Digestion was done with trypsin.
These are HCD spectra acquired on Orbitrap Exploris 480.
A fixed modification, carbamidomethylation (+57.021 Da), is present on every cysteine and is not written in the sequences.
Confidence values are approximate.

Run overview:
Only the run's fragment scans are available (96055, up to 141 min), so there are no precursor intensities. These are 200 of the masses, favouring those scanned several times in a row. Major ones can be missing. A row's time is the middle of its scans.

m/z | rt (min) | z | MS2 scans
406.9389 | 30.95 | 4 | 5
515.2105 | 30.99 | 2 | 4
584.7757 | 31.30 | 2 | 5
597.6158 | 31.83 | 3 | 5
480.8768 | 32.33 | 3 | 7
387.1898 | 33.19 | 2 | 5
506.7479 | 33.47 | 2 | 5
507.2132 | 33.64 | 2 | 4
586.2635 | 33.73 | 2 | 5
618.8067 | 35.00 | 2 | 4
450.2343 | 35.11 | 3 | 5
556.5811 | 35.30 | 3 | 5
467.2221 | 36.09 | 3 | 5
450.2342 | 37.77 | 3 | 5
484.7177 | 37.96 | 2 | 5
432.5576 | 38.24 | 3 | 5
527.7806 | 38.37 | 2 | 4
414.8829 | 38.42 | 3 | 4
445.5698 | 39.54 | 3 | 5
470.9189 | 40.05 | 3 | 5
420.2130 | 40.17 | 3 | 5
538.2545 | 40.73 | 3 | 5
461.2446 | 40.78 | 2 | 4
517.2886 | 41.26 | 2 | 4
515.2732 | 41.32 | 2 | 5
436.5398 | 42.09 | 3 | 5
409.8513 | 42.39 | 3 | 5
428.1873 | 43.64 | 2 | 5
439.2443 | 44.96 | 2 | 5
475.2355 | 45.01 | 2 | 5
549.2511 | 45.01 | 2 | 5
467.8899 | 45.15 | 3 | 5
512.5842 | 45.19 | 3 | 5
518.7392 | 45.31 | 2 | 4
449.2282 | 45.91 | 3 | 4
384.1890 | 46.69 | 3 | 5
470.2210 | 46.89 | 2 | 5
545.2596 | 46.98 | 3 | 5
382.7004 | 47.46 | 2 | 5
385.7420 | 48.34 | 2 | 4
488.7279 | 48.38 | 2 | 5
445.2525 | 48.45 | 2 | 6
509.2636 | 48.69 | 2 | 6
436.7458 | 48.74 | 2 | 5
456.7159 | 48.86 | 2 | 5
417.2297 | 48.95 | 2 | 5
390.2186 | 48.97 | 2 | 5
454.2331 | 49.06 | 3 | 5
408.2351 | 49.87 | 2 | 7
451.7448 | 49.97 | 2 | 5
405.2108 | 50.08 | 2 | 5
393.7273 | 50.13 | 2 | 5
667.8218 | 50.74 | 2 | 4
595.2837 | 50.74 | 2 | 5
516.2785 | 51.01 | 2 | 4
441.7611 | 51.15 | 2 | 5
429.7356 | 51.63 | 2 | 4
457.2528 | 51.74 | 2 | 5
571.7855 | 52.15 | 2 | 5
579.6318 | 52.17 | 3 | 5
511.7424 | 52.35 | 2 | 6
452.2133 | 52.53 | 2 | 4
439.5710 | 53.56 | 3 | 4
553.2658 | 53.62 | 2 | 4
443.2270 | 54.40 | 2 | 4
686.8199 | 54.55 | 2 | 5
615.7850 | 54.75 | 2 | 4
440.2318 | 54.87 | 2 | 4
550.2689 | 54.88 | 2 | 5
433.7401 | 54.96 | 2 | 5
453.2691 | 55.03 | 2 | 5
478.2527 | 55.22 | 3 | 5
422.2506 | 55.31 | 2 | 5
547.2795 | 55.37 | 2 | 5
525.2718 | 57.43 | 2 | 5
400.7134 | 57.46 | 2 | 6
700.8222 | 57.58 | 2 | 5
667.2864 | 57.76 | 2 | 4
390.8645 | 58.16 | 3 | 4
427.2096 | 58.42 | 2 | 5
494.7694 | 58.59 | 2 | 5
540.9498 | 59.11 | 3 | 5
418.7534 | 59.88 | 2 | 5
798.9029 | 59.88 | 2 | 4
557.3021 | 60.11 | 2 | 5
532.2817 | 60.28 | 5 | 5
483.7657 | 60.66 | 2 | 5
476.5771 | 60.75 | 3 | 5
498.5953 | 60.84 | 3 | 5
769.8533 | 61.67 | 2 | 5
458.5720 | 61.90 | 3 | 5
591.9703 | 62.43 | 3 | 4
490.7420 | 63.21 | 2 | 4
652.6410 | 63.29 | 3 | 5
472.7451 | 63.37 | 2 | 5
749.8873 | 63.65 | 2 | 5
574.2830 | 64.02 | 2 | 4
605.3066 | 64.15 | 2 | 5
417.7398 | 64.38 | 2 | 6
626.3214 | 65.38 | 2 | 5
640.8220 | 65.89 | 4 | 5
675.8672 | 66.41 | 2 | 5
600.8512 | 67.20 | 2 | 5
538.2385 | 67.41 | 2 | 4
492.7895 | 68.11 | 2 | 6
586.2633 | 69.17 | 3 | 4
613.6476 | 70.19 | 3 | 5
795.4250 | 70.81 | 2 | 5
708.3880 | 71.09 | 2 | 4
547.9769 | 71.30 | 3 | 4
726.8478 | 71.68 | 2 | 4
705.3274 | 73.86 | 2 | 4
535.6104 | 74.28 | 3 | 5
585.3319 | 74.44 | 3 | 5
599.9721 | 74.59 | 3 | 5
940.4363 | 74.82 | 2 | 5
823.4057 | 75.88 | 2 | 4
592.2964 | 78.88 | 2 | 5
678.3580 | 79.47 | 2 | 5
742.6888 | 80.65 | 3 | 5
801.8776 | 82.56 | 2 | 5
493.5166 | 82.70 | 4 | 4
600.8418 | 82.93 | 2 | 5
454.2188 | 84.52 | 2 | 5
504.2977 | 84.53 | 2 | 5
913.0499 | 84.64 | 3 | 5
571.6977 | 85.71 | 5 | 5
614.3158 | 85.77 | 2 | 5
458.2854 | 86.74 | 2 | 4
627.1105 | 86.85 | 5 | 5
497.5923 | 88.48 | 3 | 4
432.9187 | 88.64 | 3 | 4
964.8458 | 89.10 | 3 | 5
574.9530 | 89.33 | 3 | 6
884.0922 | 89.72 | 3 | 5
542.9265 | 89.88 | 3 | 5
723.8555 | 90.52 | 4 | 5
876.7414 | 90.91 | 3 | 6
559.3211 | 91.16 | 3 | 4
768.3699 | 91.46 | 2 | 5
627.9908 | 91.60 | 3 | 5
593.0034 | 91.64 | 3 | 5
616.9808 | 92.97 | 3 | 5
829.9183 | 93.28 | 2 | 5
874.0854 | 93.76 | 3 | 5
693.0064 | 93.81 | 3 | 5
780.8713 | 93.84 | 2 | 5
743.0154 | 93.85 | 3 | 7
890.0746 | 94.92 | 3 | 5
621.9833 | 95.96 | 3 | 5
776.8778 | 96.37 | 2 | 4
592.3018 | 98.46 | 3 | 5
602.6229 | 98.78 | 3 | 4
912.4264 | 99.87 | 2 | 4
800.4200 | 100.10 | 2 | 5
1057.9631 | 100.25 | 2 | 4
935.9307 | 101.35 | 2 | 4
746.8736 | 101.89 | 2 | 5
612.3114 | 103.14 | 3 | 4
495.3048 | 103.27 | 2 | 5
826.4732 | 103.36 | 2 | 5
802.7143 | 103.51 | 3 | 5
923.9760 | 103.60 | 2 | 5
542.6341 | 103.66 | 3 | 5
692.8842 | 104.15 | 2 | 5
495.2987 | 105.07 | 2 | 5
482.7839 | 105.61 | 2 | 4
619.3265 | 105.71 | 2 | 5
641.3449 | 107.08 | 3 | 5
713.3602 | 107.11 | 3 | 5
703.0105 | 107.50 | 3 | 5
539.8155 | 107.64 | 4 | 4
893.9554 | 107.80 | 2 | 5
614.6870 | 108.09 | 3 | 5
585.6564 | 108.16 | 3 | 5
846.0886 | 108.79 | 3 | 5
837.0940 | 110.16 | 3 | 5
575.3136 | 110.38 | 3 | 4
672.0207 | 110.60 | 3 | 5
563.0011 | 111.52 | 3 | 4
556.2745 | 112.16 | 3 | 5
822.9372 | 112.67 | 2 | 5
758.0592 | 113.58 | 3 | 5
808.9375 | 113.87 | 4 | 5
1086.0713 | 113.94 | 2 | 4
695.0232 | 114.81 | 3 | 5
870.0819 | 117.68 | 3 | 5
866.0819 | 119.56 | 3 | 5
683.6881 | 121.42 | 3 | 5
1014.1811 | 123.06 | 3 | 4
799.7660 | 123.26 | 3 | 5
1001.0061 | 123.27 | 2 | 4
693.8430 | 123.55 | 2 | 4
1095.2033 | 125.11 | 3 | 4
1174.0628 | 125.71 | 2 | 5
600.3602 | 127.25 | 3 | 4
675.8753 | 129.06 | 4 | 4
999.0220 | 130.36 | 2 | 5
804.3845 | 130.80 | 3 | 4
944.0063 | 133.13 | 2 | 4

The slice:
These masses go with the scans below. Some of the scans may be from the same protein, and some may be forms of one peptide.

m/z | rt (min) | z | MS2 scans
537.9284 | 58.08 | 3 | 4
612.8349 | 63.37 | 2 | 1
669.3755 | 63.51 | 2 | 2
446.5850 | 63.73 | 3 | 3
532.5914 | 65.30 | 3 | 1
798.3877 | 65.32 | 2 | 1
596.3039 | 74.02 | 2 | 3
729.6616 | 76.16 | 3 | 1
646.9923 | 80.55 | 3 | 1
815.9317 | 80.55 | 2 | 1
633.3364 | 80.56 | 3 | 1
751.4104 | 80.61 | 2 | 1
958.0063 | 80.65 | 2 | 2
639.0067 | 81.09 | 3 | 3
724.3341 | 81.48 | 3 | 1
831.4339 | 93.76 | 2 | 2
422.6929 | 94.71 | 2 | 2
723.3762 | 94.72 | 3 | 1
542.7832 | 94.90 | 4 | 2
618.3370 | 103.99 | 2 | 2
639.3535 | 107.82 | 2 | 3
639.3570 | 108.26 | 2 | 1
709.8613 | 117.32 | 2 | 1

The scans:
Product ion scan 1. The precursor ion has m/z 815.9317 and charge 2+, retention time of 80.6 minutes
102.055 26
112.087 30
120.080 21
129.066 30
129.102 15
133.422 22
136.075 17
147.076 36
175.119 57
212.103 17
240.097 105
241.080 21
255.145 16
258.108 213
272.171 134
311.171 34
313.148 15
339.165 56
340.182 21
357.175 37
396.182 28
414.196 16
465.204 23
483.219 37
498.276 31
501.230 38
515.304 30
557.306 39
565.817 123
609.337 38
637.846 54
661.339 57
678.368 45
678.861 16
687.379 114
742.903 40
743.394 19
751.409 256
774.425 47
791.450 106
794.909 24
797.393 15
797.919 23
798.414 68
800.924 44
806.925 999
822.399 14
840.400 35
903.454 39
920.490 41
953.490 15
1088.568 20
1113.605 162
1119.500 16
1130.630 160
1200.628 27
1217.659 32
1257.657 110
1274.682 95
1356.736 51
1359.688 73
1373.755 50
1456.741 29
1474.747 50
Proposed peptide: EQVGSPLELYSRPR
Posterior probability: 99%
Annotation:
806.925 → parent-H2O++
751.409 → y13++
258.108 → b2
1113.605 → y9-NH3
1130.630 → y9
272.171 → y2
565.817 → y9++
687.379 → y12++
1257.657 → y11-NH3
791.450 → y6
240.097 → b2-H2O
1274.682 → y11
1359.688 → b12
175.119 → y1
661.339 → y5-NH3
339.165 → b3-H2O
637.846 → y11++
1356.736 → y12-NH3
1373.755 → y12
774.425 → y6-NH3
678.368 → y5
920.490 → y7
742.903 → y13-NH3++
557.306 → y9-NH3++
903.454 → y7-NH3
501.230 → b5
609.337 → y10++
357.175 → b3
483.219 → b5-H2O
840.400 → b8
1217.659 → y10
498.276 → y4-NH3
515.304 → y4
112.087 → Imm-R-NH3
1456.741 → b13
396.182 → b4-H2O
1200.628 → y10-NH3
102.055 → a1
241.080 → b2-NH3
136.075 → Imm-Y
255.145 → y2-NH3
678.861 → y12-NH3++
414.196 → b4
953.490 → b9
822.399 → b8-H2O

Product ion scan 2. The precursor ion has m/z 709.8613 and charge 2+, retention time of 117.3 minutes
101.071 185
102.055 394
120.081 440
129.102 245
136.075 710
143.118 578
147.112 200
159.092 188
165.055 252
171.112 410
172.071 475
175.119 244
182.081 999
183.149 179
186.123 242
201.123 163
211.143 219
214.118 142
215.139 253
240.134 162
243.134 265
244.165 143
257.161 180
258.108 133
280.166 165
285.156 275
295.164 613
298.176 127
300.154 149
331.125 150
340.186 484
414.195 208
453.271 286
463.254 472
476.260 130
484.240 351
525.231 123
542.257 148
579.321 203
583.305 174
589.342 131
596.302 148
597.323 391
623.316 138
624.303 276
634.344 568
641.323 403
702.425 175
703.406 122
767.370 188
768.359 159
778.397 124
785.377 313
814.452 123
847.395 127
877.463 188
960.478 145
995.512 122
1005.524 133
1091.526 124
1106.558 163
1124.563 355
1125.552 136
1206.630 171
Proposed peptide: GNIEQVGSPLELY
Posterior probability: 99%
Annotation:
182.081 → y1
136.075 → Imm-Y
295.164 → y2
634.344 → y5
340.186 → int PLE
172.071 → b2
641.323 → b6
102.055 → Imm-E
1124.563 → b11
785.377 → b8
453.271 → int PLEL
624.303 → b6-NH3
285.156 → b3
243.134 → int IE
215.139 → int IE-CO
211.143 → int PL
414.195 → b4
767.370 → b8-H2O
877.463 → y8
101.071 → Imm-Q
257.161 → a3
183.149 → int PL-CO
280.166 → int SPL-H2O
1106.558 → b11-H2O
768.359 → b8-NH3
542.257 → b5
623.316 → b6-H2O
258.108 → int EQ
1005.524 → y9
298.176 → int SPL
778.397 → y7
525.231 → b5-NH3
995.512 → b10

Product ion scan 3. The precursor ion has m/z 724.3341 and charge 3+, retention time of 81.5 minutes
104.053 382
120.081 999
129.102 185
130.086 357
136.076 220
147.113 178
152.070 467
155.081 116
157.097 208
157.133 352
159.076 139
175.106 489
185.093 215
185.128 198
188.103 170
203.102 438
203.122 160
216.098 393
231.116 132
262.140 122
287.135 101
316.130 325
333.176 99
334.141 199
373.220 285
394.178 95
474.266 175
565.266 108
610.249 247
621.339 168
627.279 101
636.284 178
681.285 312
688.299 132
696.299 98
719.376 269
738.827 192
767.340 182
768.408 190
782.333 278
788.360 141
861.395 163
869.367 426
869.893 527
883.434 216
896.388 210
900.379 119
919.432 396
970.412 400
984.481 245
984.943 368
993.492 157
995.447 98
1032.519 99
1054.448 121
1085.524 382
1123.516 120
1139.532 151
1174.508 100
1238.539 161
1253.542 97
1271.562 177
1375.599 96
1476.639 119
Proposed peptide: TTMVYVTHDQVEAMTMADK
Posterior probability: 99%
Annotation:
869.893 → y15++
175.106 → a2
203.102 → b2
919.432 → y16++
104.053 → Imm-M
984.943 → y17++
130.086 → y1-NH3
316.130 → b3-H2O
136.076 → Imm-Y
185.093 → b2-H2O
896.388 → y8
334.141 → b3
738.827 → y13++
129.102 → y1-H2O
767.340 → y7
147.113 → y1
861.395 → y15-NH3++
1238.539 → y11
203.122 → int MV-CO
788.360 → y14++
688.299 → y12++
231.116 → int MV
262.140 → y2
1123.516 → y10
1476.639 → y13
565.266 → y5
333.176 → y3
696.299 → y6
995.447 → y9
1375.599 → y12
394.178 → int MVY

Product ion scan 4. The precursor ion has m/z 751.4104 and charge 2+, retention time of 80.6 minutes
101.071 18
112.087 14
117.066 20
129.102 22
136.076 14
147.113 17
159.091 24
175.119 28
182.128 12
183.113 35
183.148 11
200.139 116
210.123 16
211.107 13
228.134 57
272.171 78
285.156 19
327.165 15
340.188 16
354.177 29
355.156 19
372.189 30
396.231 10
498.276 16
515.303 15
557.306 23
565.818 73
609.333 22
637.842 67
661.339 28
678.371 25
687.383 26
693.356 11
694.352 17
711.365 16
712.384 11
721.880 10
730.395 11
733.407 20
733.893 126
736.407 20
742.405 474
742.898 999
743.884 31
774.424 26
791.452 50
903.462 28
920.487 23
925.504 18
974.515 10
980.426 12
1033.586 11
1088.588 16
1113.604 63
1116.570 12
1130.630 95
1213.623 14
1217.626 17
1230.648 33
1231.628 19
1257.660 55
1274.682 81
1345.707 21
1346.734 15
Against scan 1, this peptide measures about 129.04 Da lighter. Recurring here: that scan's y6, y7, y9, y9++, y10++, y11, y11++ and y12++. Shifted by that mass: that scan's b3 to 228.134 (b2 here), b4 to 285.156 (b3 here), b5 to 372.189 (b4 here), b8 to 711.365 (b7 here), b12 to 1230.648 (b11 here).
Proposed peptide: QVGSPLELYSRPR
Posterior probability: 99%
Annotation:
742.898 → parent-NH3++
742.405 → parent-H2O++
200.139 → a2
1130.630 → y9
1274.682 → y11
272.171 → y2
565.818 → y9++
637.842 → y11++
1113.604 → y9-NH3
228.134 → b2
1257.660 → y11-NH3
791.452 → y6
1230.648 → b11
372.189 → b4
354.177 → b4-H2O
661.339 → y5-NH3
175.119 → y1
903.462 → y7-NH3
687.383 → y12++
774.424 → y6-NH3
678.371 → y5
557.306 → y9-NH3++
920.487 → y7
609.333 → y10++
285.156 → b3
355.156 → b4-NH3
101.071 → a1
340.188 → int PLE
711.365 → b7
498.276 → y4-NH3
210.123 → b2-H2O
515.303 → y4
136.076 → Imm-Y
1213.623 → b11-NH3
112.087 → Imm-R-NH3
211.107 → b2-NH3
693.356 → b7-H2O
1033.586 → y8
396.231 → y6++

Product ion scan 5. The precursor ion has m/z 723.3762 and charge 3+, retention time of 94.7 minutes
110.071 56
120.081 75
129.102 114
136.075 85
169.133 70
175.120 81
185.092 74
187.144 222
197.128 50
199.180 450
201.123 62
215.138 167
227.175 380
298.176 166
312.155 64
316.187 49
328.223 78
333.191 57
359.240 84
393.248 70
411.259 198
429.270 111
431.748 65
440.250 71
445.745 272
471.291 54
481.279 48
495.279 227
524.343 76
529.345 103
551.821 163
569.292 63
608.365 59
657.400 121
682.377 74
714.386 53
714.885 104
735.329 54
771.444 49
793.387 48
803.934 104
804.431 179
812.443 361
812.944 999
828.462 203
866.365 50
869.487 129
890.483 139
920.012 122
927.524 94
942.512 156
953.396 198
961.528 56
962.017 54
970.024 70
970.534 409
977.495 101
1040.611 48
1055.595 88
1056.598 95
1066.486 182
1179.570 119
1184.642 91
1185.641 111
Proposed peptide: TIGVRPEHVLLSMESGEWK
Posterior probability: 90%
Annotation:
445.745 → b8++
495.279 → b9++
187.144 → a2
953.396 → y8
1066.486 → y9
215.138 → b2
551.821 → b10++
890.483 → b8
1179.570 → y10
129.102 → y1-H2O
977.495 → y17++
608.365 → b11++
333.191 → y2
110.071 → Imm-H
735.329 → y6
197.128 → b2-H2O
866.365 → y7

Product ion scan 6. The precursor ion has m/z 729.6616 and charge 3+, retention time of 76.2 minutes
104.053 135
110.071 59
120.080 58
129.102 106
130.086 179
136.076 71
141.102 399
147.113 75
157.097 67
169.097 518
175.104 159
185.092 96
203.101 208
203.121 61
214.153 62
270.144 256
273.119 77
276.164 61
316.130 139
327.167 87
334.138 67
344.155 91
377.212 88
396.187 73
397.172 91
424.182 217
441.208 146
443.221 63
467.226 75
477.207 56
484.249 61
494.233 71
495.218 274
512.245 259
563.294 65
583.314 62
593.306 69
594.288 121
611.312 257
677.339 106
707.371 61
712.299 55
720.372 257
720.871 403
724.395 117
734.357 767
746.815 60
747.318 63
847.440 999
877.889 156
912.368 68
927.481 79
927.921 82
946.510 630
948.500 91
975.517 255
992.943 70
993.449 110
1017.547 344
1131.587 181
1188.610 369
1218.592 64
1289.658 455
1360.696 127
Against scan 3, the neutral mass is about 15.98 Da heavier. Shared peaks include that scan's b2, b3 and y1. Shifted by that mass, divided by the ion's charge: scan 3's y6 to 712.299, y8 to 912.368, y13++ to 746.815, y15++ to 877.889, y17++ to 992.943.
Proposed peptide: TTMVYVTHDQVEAMTM[Oxidation]ADK
Posterior probability: 55%
Could also be: TTMVYVTHDQVEAM[Oxidation]TMADK (confidence 40%)
Annotation, taking the likeliest candidate:
203.101 → b2
130.086 → y1-NH3
877.889 → y15++
316.130 → b3-H2O
104.053 → Imm-M
993.449 → y9-H2O
129.102 → y1-H2O
677.339 → b6-H2O
185.092 → b2-H2O
927.921 → b16++
147.113 → y1
467.226 → b8++
136.076 → Imm-Y
992.943 → y17++
912.368 → y8
334.138 → b3
747.318 → y13++ isotope
746.815 → y13++
110.071 → Imm-H
712.299 → y6

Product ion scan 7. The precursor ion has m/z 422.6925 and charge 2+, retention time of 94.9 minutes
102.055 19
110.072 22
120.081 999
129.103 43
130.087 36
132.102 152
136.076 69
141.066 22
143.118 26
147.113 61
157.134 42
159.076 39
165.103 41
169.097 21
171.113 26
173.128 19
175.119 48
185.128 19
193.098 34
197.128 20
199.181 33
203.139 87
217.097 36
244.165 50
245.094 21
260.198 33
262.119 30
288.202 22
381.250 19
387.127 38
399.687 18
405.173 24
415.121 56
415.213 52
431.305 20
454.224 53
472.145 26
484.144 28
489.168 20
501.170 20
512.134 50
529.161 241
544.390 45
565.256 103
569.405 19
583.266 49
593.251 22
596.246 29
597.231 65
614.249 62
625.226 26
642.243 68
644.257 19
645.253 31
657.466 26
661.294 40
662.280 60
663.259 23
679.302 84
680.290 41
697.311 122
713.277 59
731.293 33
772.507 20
Proposed peptide: FNEGGLAI plus an aluminium ion in place of three protons (+23.958 Da), site not determined
Posterior probability: 90%
Annotation:
120.081 → Imm-F
529.161 → b5
132.102 → y1
697.311 → y7
565.256 → y6-H2O
203.139 → y2
679.302 → y7-H2O
642.243 → b6
614.249 → a6
713.277 → b7
415.121 → b3
512.134 → b5-NH3
583.266 → y6
680.290 → y7-NH3
387.127 → a3
262.119 → b2
171.113 → int GL
625.226 → b6-NH3
143.118 → int GL-CO
472.145 → b4
245.094 → b2-NH3
501.170 → a5
185.128 → y2-H2O

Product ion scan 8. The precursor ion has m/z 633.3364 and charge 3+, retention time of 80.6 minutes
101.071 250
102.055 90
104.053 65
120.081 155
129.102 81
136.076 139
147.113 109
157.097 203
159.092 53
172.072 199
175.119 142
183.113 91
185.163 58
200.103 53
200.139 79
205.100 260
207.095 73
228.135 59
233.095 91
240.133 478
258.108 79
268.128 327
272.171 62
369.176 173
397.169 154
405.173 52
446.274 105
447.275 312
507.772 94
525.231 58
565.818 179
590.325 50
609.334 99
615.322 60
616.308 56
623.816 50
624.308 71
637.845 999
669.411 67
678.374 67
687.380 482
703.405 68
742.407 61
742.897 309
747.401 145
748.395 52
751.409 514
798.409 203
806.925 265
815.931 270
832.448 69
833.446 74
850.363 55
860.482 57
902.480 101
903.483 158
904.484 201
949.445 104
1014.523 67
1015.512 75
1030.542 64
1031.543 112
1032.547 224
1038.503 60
Proposed peptide: unassigned

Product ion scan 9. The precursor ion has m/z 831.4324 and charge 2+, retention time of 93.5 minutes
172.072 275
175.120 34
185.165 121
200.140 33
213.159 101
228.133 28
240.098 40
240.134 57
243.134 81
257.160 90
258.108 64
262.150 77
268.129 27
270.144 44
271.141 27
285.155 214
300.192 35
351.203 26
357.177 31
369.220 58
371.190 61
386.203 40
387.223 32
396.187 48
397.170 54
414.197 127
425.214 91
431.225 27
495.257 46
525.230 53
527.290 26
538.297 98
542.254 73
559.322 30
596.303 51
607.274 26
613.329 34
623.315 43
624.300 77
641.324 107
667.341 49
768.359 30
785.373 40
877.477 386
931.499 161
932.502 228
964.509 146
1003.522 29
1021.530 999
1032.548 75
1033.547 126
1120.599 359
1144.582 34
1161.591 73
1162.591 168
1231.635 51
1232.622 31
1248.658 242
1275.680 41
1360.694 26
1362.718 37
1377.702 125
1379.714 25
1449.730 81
Against scan 2, the neutral mass is about 243.14 Da heavier. Shared peaks include scan 2's b2, b3, b4, b5, b6 and b8. Shifted by that mass: that scan's y1 to 425.214 (y3 here), y2 to 538.297 (y4 here), y5 to 877.477 (y7 here), y7 to 1021.530 (y9 here), y8 to 1120.599 (y10 here).
Proposed peptide: GNIEQVGSPLELYSR
Posterior probability: 99%
Annotation:
1021.530 → y9
877.477 → y7
1120.599 → y10
172.072 → b2
1248.658 → y11
285.155 → b3
964.509 → y8
414.197 → b4
1377.702 → y12
641.324 → b6
538.297 → y4
425.214 → y3
257.160 → a3
243.134 → int IE
624.300 → b6-NH3
262.150 → y2
542.254 → b5
258.108 → int EQ
371.190 → int IEQ
397.170 → b4-NH3
525.230 → b5-NH3
1231.635 → y11-NH3
667.341 → y5
396.187 → b4-H2O
623.315 → b6-H2O
785.373 → b8
240.098 → int EQ-H2O
386.203 → a4
613.329 → a6
175.120 → y1
200.140 → int NI-CO
357.177 → int NIE
768.359 → b8-NH3
1003.522 → y9-H2O
228.133 → int NI
268.129 → b3-NH3

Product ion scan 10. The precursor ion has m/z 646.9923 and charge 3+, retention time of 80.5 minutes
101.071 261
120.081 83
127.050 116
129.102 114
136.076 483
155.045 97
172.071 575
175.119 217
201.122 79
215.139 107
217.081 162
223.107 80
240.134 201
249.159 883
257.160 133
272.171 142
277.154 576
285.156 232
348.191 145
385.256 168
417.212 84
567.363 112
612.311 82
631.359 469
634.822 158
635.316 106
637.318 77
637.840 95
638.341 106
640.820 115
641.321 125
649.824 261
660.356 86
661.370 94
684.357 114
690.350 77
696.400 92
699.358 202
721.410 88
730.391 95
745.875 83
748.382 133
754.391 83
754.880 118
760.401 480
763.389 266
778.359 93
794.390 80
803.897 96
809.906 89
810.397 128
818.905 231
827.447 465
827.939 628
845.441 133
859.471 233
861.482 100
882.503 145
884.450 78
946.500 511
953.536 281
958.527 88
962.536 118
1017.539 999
Proposed peptide: GNIEQVGSPLELYSRPR with an aluminium ion in place of three protons (+23.958 Da); the site is not settled
Posterior probability: 40%
Annotation:
172.071 → b2
136.076 → Imm-Y
763.389 → y13++
101.071 → Imm-Q
649.824 → y11++
285.156 → b3
818.905 → y14-H2O++
175.119 → y1
699.358 → y12++
272.171 → y2
257.160 → a3
641.321 → b6
754.880 → y13-NH3++
640.820 → y11-H2O++
155.045 → b2-NH3
660.356 → y5-H2O
612.311 → y10-H2O++
884.450 → y15++
690.350 → y12-H2O++

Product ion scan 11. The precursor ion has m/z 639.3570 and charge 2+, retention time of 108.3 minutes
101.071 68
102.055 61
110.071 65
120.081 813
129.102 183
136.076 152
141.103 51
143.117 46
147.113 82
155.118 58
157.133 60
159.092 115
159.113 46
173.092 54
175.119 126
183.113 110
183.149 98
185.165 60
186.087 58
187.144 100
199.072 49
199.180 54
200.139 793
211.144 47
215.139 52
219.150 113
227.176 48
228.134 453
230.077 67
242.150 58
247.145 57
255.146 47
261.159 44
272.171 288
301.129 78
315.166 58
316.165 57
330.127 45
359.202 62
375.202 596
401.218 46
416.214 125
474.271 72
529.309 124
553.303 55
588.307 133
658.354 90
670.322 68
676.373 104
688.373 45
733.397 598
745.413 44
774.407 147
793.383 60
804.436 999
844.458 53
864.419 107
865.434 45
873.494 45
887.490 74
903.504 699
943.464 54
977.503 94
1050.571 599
Proposed peptide: NLFVAGFIGSPR
Posterior probability: 90%
Could also be: NLFVAGFLGSPR (confidence 10%)
Annotation, taking the likeliest candidate:
804.436 → y8
120.081 → Imm-F
200.139 → a2
903.504 → y9
1050.571 → y10
733.397 → y7
375.202 → b3
228.134 → b2
272.171 → y2
175.119 → y1
529.309 → y5
219.150 → int FV-CO
676.373 → y6
474.271 → b4
359.202 → y3
247.145 → int FV
255.146 → y2-NH3
261.159 → int LF

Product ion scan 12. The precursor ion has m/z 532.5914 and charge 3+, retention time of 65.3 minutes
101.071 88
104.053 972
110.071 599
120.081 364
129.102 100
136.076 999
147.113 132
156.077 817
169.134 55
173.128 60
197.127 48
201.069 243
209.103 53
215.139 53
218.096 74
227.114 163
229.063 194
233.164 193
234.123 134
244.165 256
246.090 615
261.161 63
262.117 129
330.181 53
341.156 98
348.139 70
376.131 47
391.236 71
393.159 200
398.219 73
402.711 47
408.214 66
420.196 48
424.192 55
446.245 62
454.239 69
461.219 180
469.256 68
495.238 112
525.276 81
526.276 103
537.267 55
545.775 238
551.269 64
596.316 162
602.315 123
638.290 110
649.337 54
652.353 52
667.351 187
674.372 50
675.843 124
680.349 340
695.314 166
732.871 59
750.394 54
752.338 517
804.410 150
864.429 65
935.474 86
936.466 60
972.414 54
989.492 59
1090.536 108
Proposed peptide: MNFITGQHAAALNAH
Posterior probability: 90%
Annotation:
104.053 → Imm-M
156.077 → y1
246.090 → b2
110.071 → Imm-H
120.081 → Imm-F
545.775 → y11++
393.159 → b3
229.063 → b2-NH3
233.164 → int FI-CO
667.351 → y7
227.114 → y2
596.316 → y6
804.410 → y8
234.123 → int NF-CO
262.117 → int NF
675.843 → y13++
602.315 → y12++
1090.536 → y11
341.156 → y3
101.071 → Imm-Q
525.276 → y5
218.096 → a2
454.239 → y4
261.161 → int FI
989.492 → y10
732.871 → y14++
424.192 → int TGQH
209.103 → y2-H2O
215.139 → int IT
197.127 → int IT-H2O
376.131 → b3-NH3
402.711 → y8++

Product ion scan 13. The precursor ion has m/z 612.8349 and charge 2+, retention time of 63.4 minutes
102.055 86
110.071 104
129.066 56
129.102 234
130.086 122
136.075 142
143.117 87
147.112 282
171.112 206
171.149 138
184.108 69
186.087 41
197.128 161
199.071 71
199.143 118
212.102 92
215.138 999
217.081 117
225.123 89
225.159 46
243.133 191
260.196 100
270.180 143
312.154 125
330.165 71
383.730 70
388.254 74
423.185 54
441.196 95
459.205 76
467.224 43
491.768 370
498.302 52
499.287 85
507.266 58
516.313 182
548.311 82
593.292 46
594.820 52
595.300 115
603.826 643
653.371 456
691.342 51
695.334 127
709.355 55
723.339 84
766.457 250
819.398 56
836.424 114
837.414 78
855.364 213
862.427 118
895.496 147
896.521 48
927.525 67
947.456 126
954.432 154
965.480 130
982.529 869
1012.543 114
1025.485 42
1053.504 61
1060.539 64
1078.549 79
Proposed peptide: EISELHQQLK
Posterior probability: 99%
Annotation:
215.138 → a2
982.529 → y8
603.826 → parent-H2O++
653.371 → y5
491.768 → y8++
147.112 → y1
766.457 → y6
129.102 → y1-H2O
243.133 → b2
516.313 → y4
895.496 → y7
947.456 → b8-H2O
312.154 → b3-H2O
130.086 → y1-NH3
217.081 → int SE
110.071 → Imm-H
260.196 → y2
441.196 → b4-H2O
225.123 → b2-H2O
102.055 → a1
499.287 → y4-NH3
548.311 → y9++
1078.549 → b9
837.414 → b7
459.205 → b4
388.254 → y3
199.071 → int SE-H2O
330.165 → b3
383.730 → y6++
1060.539 → b9-H2O
507.266 → int LHQQ
819.398 → b7-H2O
709.355 → b6
498.302 → y4-H2O
691.342 → b6-H2O
467.224 → int SELH

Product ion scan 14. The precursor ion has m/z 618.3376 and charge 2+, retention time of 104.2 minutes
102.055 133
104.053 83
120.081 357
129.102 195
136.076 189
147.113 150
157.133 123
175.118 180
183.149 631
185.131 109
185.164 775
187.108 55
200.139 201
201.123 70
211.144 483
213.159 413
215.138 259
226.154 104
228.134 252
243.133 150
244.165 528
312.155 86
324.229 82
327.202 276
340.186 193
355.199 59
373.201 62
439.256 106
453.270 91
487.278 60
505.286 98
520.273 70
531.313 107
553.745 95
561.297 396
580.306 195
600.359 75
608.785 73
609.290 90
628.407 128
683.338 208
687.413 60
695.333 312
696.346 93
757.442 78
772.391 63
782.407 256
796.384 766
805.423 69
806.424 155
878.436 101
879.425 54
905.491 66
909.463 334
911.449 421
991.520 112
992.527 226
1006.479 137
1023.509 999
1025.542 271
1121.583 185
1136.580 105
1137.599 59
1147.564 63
Proposed peptide: VLNLTDYLER
Posterior probability: 99%
Annotation:
1023.509 → y8
185.164 → a2
796.384 → y6
213.159 → b2
909.463 → y7
695.333 → y5
327.202 → b3
580.306 → y4
136.076 → Imm-Y
175.118 → y1
1006.479 → y8-NH3
102.055 → Imm-E
1136.580 → y9

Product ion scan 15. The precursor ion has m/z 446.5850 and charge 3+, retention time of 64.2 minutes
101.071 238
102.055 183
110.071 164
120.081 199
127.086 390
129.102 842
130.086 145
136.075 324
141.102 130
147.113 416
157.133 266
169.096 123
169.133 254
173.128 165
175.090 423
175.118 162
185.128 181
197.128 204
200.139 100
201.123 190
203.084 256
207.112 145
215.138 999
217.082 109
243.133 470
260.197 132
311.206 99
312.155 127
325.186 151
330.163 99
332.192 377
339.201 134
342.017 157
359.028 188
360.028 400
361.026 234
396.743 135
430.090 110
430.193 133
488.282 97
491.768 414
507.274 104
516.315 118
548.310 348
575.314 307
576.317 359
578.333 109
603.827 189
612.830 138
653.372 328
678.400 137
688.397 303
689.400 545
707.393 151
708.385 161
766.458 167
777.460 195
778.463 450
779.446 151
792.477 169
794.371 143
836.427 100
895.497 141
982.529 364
Compared with scan 13, this peptide measures about 113.08 Da heavier. Recurring here: that scan's y2, y4, y5, y6, y7, y8, y8++ and y9++.
Proposed peptide: LEISELHQQLK
Posterior probability: 99%
Annotation:
215.138 → a2
129.102 → y1-H2O
243.133 → b2
147.113 → y1
491.768 → y8++
982.529 → y8
548.310 → y9++
653.372 → y5
101.071 → Imm-Q
603.827 → y10-H2O++
102.055 → Imm-E
766.458 → y6
110.071 → Imm-H
130.086 → y1-NH3
895.497 → y7
612.830 → y10++
260.197 → y2
312.155 → int EIS-H2O
516.315 → y4
330.163 → int EIS

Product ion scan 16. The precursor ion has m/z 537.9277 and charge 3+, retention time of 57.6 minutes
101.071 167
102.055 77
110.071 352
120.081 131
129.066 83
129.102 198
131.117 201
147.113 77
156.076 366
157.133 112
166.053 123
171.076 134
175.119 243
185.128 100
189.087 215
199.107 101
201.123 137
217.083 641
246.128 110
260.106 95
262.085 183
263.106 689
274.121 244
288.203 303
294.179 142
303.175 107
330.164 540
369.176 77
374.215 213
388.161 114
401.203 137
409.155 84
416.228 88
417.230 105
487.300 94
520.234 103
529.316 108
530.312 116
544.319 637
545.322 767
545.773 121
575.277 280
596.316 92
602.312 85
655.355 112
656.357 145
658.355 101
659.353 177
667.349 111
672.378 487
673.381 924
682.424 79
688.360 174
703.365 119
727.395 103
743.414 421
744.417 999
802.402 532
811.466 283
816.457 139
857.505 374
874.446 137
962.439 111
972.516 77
Compared with scan 12, this peptide measures about 16.01 Da heavier. Shared peaks include that scan's y1, y6, y7, y11++ and y12++.
Proposed peptide: M[Oxidation]NFITGQHAAALNAH
Posterior probability: 60%
Annotation:
156.076 → y1
110.071 → Imm-H
262.085 → b2
101.071 → Imm-Q
120.081 → Imm-F
545.773 → y11++
667.349 → y7
596.316 → y6
602.312 → y12++
409.155 → b3

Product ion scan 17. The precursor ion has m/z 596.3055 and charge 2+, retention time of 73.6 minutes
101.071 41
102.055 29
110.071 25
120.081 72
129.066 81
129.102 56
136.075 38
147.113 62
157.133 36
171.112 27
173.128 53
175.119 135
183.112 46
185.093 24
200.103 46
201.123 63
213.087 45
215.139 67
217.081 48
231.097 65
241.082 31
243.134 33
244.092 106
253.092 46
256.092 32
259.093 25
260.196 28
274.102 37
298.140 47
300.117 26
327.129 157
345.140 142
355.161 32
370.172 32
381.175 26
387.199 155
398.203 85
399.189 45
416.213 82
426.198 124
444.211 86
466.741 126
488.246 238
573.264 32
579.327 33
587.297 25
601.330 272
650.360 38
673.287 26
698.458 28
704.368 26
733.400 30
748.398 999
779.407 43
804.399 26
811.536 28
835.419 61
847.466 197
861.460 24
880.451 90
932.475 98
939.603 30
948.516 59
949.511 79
Proposed peptide: AGDTVFLTPDR
Posterior probability: 99%
Annotation:
748.398 → y6
601.330 → y5
488.246 → y4
847.466 → y7
327.129 → b4-H2O
387.199 → y3
345.140 → b4
175.119 → y1
426.198 → b5-H2O
244.092 → b3
444.211 → b5
416.213 → a5
129.066 → b2
120.081 → Imm-F
215.139 → int LT
201.123 → int TV
948.516 → y8
173.128 → int TV-CO
217.081 → int DT
183.112 → int TV-H2O
213.087 → int PD
101.071 → a2
274.102 → int GDT
370.172 → y3-NH3
256.092 → int GDT-H2O
573.264 → b6-H2O
704.368 → b7
587.297 → parent-H2O++
185.093 → int PD-CO

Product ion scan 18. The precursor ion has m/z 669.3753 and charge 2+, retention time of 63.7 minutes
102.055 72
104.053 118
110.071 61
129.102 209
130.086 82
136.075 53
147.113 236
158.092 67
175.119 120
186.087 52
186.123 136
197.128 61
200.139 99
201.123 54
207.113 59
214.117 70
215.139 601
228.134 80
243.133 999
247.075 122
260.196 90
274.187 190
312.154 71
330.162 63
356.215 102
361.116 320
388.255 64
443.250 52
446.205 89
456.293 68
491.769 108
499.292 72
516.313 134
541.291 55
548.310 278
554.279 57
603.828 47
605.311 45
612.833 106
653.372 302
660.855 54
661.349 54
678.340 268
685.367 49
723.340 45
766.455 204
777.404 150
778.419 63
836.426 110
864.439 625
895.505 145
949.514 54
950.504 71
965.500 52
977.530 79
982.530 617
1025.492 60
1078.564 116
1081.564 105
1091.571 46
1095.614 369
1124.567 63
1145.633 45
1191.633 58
Same neutral mass as scan 15, in a different charge state and at about the same time. Recurring here: scan 15's y4, y5, y6, y7, y8, y8++, y9++ and y10++.
Proposed peptide: LEISELHQQLK
Posterior probability: 99%
Annotation:
243.133 → b2
982.530 → y8
215.139 → a2
1095.614 → y9
653.372 → y5
548.310 → y9++
147.113 → y1
129.102 → y1-H2O
766.455 → y6
895.505 → y7
516.313 → y4
491.769 → y8++
612.833 → y10++
356.215 → b3
260.196 → y2
130.086 → y1-NH3
102.055 → Imm-E
499.292 → y4-NH3
388.255 → y3
110.071 → Imm-H
1191.633 → b10
554.279 → b5-H2O
660.855 → parent-NH3++
201.123 → int IS
965.500 → y8-NH3
443.250 → b4
603.828 → y10-H2O++
Apparently also in the isolation window: MDNISVSTTDVR/2 at m/z 669.32, with y1 175.119, b2 247.075, y2 274.187, b3 361.116, y6 678.340, y7 777.404, y8 864.439, y9 977.530, y10 1091.571

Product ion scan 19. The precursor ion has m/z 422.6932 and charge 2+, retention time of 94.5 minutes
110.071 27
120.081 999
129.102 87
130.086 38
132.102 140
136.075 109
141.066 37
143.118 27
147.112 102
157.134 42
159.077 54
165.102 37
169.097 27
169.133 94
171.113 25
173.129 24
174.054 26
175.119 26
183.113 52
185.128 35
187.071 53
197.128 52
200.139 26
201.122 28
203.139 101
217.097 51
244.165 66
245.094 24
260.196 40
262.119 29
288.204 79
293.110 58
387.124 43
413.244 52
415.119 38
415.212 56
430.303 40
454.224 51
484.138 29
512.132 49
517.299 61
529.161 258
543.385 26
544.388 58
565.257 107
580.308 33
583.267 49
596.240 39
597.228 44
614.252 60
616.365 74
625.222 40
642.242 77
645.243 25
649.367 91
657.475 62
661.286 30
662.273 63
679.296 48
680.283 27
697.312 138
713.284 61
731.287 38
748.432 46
The same precursor as scan 7 and at about the same time. Shared peaks include scan 7's b3, b5, b6, b7, y1, y2, y6 and y7.
Proposed peptide: FNEGGLAI plus an aluminium ion in place of three protons (+23.958 Da), site not determined
Posterior probability: 90%
Annotation:
120.081 → Imm-F
529.161 → b5
132.102 → y1
697.312 → y7
565.257 → y6-H2O
203.139 → y2
642.242 → b6
713.284 → b7
614.252 → a6
583.267 → y6
512.132 → b5-NH3
679.296 → y7-H2O
387.124 → a3
625.222 → b6-NH3
415.119 → b3
185.128 → y2-H2O
262.119 → b2
680.283 → y7-NH3
143.118 → int GL-CO
171.113 → int GL
245.094 → b2-NH3

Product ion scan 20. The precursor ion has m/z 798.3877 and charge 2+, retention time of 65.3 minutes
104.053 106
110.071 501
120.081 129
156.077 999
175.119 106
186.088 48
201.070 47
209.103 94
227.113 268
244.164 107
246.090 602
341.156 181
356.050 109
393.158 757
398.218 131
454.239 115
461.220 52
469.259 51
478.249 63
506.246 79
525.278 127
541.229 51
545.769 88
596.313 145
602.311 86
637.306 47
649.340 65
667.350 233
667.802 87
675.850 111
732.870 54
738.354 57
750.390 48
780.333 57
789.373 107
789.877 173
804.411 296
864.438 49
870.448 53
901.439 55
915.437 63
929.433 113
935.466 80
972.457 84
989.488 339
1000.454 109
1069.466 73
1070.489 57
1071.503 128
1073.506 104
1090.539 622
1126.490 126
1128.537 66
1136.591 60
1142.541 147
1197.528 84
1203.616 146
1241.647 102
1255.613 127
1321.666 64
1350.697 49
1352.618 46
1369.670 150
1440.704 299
Same neutral mass as scan 12, in a different charge state and at about the same time. The peaks in common include scan 12's y7, y8, y10, y11, y11++, y12++, y13++ and y14++.
Proposed peptide: MNFITGQHAAALNAH
Posterior probability: 99%
Annotation:
156.077 → y1
393.158 → b3
1090.539 → y11
246.090 → b2
110.071 → Imm-H
989.488 → y10
1440.704 → b14
804.411 → y8
227.113 → y2
667.350 → y7
341.156 → y3
789.877 → parent-NH3++
1369.670 → b13
1142.541 → b11
1203.616 → y12
596.313 → y6
120.081 → Imm-F
1071.503 → b10
525.278 → y5
1255.613 → b12
454.239 → y4
929.433 → b8
675.850 → y13++
104.053 → Imm-M
1073.506 → y11-NH3
209.103 → y2-H2O
545.769 → y11++
602.311 → y12++
972.457 → y10-NH3
506.246 → b4
478.249 → a4
915.437 → y9-NH3
901.439 → a8
732.870 → y14++
1350.697 → y13
186.088 → int GQ

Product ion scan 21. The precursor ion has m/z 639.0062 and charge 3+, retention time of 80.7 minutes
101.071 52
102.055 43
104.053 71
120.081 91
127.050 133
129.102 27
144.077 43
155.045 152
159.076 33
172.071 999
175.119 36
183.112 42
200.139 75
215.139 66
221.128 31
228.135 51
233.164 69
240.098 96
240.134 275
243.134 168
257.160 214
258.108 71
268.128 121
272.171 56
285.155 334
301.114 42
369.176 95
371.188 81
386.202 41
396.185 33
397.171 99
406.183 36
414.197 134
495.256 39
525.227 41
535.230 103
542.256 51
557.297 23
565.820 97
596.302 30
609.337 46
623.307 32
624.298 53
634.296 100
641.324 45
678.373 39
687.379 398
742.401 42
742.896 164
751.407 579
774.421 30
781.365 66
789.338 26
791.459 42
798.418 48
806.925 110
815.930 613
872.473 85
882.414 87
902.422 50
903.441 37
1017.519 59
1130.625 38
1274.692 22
Relative to scan 9, the neutral mass is about 253.15 Da heavier. Shared peaks include scan 9's b2, b3, b4, b5, b6 and y1. Moved by the same mass: scan 9's y3 to 678.373 (y5 here), y4 to 791.459 (y6 here), y7 to 1130.625 (y9 here), y9 to 1274.692 (y11 here).
Proposed peptide: GNIEQVGSPLELYSRPR
Posterior probability: 99%
Annotation:
172.071 → b2
815.930 → y14++
751.407 → y13++
687.379 → y12++
285.155 → b3
257.160 → a3
243.134 → int IE
742.896 → y13-NH3++
155.045 → b2-NH3
414.197 → b4
268.128 → b3-NH3
806.925 → y14-H2O++
397.171 → b4-NH3
565.820 → y9++
240.098 → int EQ-H2O
872.473 → y15++
200.139 → int NI-CO
258.108 → int EQ
215.139 → int IE-CO
272.171 → y2
624.298 → b6-NH3
101.071 → Imm-Q
542.256 → b5
228.135 → int NI
609.337 → y10++
641.324 → b6
144.077 → a2
102.055 → Imm-E
742.401 → y13-H2O++
791.459 → y6
386.202 → a4
525.227 → b5-NH3
678.373 → y5
1130.625 → y9
175.119 → y1
396.185 → b4-H2O
623.307 → b6-H2O
774.421 → y6-NH3
1274.692 → y11
Apparently also in the isolation window: GTSDDKGQLMTFVEACR/3 at m/z 638.96, with b2 159.076, y3 406.183, y4 535.230, y5 634.296, y6 781.365, b8 789.338, y7 882.414, b9 902.422

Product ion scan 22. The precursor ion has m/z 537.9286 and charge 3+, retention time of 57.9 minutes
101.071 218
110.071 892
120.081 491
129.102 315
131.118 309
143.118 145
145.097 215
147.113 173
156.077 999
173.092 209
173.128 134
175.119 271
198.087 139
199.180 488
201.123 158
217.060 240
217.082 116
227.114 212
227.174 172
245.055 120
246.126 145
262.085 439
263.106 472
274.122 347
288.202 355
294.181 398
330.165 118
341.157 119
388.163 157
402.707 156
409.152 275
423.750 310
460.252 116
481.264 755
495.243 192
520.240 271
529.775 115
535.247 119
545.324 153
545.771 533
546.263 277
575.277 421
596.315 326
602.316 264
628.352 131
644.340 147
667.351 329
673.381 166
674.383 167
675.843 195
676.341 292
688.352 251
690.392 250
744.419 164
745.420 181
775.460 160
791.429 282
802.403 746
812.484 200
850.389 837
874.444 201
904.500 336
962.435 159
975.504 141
Against scan 20, the neutral mass is about 16.00 Da heavier. Shared peaks include that scan's y1, y2, y3, y6, y7, y11++, y12++ and y13++. Shifted by that mass: that scan's b2 to 262.085, b3 to 409.152.
Proposed peptide: M[Oxidation]NFITGQHAAALNAH
Posterior probability: 99%
Annotation:
156.077 → y1
110.071 → Imm-H
545.771 → y11++
120.081 → Imm-F
262.085 → b2
667.351 → y7
596.315 → y6
676.341 → y13++ isotope
409.152 → b3
602.316 → y12++
101.071 → Imm-Q
227.114 → y2
675.843 → y13++
495.243 → y10++
402.707 → y8++
198.087 → b2-CH4SO
245.055 → b2-NH3
341.157 → y3
535.247 → b10-H2O++

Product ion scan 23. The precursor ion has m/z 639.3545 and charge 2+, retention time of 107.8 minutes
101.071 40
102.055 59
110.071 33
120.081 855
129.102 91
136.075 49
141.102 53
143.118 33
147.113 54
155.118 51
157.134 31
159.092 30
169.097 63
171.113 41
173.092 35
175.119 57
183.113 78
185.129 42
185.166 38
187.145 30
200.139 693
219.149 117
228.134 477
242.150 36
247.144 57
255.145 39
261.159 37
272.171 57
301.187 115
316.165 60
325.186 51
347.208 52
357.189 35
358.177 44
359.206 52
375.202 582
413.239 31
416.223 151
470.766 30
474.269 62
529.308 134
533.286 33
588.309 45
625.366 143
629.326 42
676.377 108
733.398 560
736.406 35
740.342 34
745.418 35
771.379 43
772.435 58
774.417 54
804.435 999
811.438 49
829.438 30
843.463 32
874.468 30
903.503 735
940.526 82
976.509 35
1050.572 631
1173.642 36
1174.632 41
Same precursor as scan 11 and at about the same time. The peaks in common include that scan's y2, y3, y5, y6, y7, y8, y9 and y10.
Proposed peptide: NLFVAGFIGSPR
Posterior probability: 90%
Could also be: NLFVAGFLGSPR (confidence 10%)
Annotation, taking the likeliest candidate:
804.435 → y8
120.081 → Imm-F
903.503 → y9
200.139 → a2
1050.572 → y10
375.202 → b3
733.398 → y7
228.134 → b2
416.223 → y4
529.308 → y5
219.149 → int FV-CO
676.377 → y6
474.269 → b4
247.144 → int FV
272.171 → y2
175.119 → y1
347.208 → a3
359.206 → y3
358.177 → b3-NH3
171.113 → int VA
255.145 → y2-NH3
261.159 → int LF
357.189 → b3-H2O
143.118 → int VA-CO

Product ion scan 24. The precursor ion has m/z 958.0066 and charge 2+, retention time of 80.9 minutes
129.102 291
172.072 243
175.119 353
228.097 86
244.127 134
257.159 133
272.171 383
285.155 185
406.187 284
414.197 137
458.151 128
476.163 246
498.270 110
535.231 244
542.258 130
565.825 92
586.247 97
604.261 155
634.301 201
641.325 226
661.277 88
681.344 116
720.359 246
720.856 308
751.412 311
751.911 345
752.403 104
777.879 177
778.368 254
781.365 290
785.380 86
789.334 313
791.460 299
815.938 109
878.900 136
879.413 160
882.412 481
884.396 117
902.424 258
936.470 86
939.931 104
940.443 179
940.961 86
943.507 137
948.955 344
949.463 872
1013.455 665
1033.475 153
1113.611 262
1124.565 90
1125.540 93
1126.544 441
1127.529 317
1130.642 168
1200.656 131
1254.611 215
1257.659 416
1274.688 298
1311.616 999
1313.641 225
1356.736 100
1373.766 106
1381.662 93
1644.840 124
Same neutral mass as scan 21, at another charge and at about the same time. The peaks in common include scan 21's y1, y2, y6, y9, y9++, y11, y13++ and y14++.
Proposed peptide: GNIEQVGSPLELYSRPR
Posterior probability: 99%
Annotation:
1257.659 → y11-NH3
272.171 → y2
175.119 → y1
751.911 → y13++ isotope
751.412 → y13++
791.460 → y6
1274.688 → y11
1113.611 → y9-NH3
172.072 → b2
641.325 → b6
285.155 → b3
1130.642 → y9
414.197 → b4
244.127 → int VGS
257.159 → a3
1200.656 → y10-NH3
542.258 → b5
498.270 → y4-NH3
815.938 → y14++
1373.766 → y12
1356.736 → y12-NH3
565.825 → y9++
1124.565 → b11
785.380 → b8
Apparently also in the isolation window: GTSDDKGQLMTFVEACR/2 at m/z 957.94, with y3 406.187, b5 476.163, y4 535.231, b6 604.261, y5 634.301, b7 661.277, y6 781.365, b8 789.334, y7 882.412, b9 902.424, y8 1013.455, y9 1126.544, y11 1311.616

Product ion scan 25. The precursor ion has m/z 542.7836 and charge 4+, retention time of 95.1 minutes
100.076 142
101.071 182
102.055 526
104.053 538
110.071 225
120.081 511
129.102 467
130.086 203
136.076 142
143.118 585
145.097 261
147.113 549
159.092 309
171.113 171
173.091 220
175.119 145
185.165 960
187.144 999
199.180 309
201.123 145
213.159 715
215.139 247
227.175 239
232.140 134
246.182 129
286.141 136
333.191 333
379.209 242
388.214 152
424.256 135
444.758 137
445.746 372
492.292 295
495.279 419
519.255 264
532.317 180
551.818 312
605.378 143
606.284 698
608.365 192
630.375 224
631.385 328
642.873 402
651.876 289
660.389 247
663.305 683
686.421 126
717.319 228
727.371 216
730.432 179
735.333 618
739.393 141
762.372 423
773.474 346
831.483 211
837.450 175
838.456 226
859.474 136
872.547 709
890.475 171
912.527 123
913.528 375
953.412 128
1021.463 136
The same neutral mass as scan 5, at another charge and at about the same time. The peaks in common include scan 5's b8, b8++, b9++, b10++, b11++, y2, y6 and y8.
Proposed peptide: TIGVRPEHVLLSMESGEWK
Posterior probability: 99%
Annotation:
187.144 → a2
606.284 → y5
735.333 → y6
147.113 → y1
104.053 → Imm-M
102.055 → Imm-E
129.102 → y1-H2O
495.279 → b9++
642.873 → b12-H2O++
445.746 → b8++
333.191 → y2
551.818 → b10++
159.092 → Imm-W
651.876 → b12++
519.255 → y4
215.139 → b2
717.319 → y6-H2O
110.071 → Imm-H
130.086 → y1-NH3
608.365 → b11++
890.475 → b8
953.412 → y8

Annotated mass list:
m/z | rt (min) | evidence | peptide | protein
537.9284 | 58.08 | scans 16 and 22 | M[Oxidation]NFITGQHAAALNAH | ATP-binding component of mannitol ABC transport protein (Q1MBH9)
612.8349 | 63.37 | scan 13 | EISELHQQLK | ATP-binding component of mannitol ABC transport protein (Q1MBH9)
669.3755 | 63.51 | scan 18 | LEISELHQQLK | ATP-binding component of mannitol ABC transport protein (Q1MBH9)
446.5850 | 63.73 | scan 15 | LEISELHQQLK | ATP-binding component of mannitol ABC transport protein (Q1MBH9)
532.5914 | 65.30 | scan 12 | MNFITGQHAAALNAH | ATP-binding component of mannitol ABC transport protein (Q1MBH9)
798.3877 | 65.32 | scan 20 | MNFITGQHAAALNAH | ATP-binding component of mannitol ABC transport protein (Q1MBH9)
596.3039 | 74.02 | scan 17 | AGDTVFLTPDR | ATP-binding component of mannitol ABC transport protein (Q1MBH9)
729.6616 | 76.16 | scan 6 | TTMVYVTHDQVEAMTM[Oxidation]ADK (site uncertain) | ATP-binding component of mannitol ABC transport protein (Q1MBH9)
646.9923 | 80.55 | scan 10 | GNIEQVGSPLELYSRPR plus an aluminium ion in place of three protons (+23.958 Da), site not determined (only a guess) | ATP-binding component of mannitol ABC transport protein (Q1MBH9), if the peptide is right
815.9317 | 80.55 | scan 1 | EQVGSPLELYSRPR | ATP-binding component of mannitol ABC transport protein (Q1MBH9)
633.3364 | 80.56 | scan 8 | unlabelled | -
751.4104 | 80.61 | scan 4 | QVGSPLELYSRPR | ATP-binding component of mannitol ABC transport protein (Q1MBH9)
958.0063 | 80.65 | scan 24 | GNIEQVGSPLELYSRPR | ATP-binding component of mannitol ABC transport protein (Q1MBH9)
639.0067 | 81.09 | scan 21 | GNIEQVGSPLELYSRPR | ATP-binding component of mannitol ABC transport protein (Q1MBH9)
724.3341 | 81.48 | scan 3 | TTMVYVTHDQVEAMTMADK | ATP-binding component of mannitol ABC transport protein (Q1MBH9)
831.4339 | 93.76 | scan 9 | GNIEQVGSPLELYSR | ATP-binding component of mannitol ABC transport protein (Q1MBH9)
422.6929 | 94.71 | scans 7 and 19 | FNEGGLAI with an aluminium ion in place of three protons (+23.958 Da); the site is not settled | ATP-binding component of mannitol ABC transport protein (Q1MBH9)
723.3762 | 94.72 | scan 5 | TIGVRPEHVLLSMESGEWK | ATP-binding component of mannitol ABC transport protein (Q1MBH9)
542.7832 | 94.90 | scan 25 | TIGVRPEHVLLSMESGEWK | ATP-binding component of mannitol ABC transport protein (Q1MBH9)
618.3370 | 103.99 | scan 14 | VLNLTDYLER | ATP-binding component of mannitol ABC transport protein (Q1MBH9)
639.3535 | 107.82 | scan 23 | NLFVAGFIGSPR | ATP-binding component of mannitol ABC transport protein (Q1MBH9)
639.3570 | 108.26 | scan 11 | NLFVAGFIGSPR | ATP-binding component of mannitol ABC transport protein (Q1MBH9)
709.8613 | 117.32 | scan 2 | GNIEQVGSPLELY | ATP-binding component of mannitol ABC transport protein (Q1MBH9)

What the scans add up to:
- Scans 1, 2, 3, 4, 5, 6, 7, 9, 11, 12, 13, 14, 15, 17, 18, 19, 20, 21, 22, 23, 24 and 25: 14 peptides of ATP-binding component of mannitol ABC transport protein (RL4215, Q1MBH9, Rhizobium johnstonii). These scans cover residues 120-129, 174-203, 210-272, 309-319 and 325-332 of its 332 residues. Scans 10 and 16 may belong here too.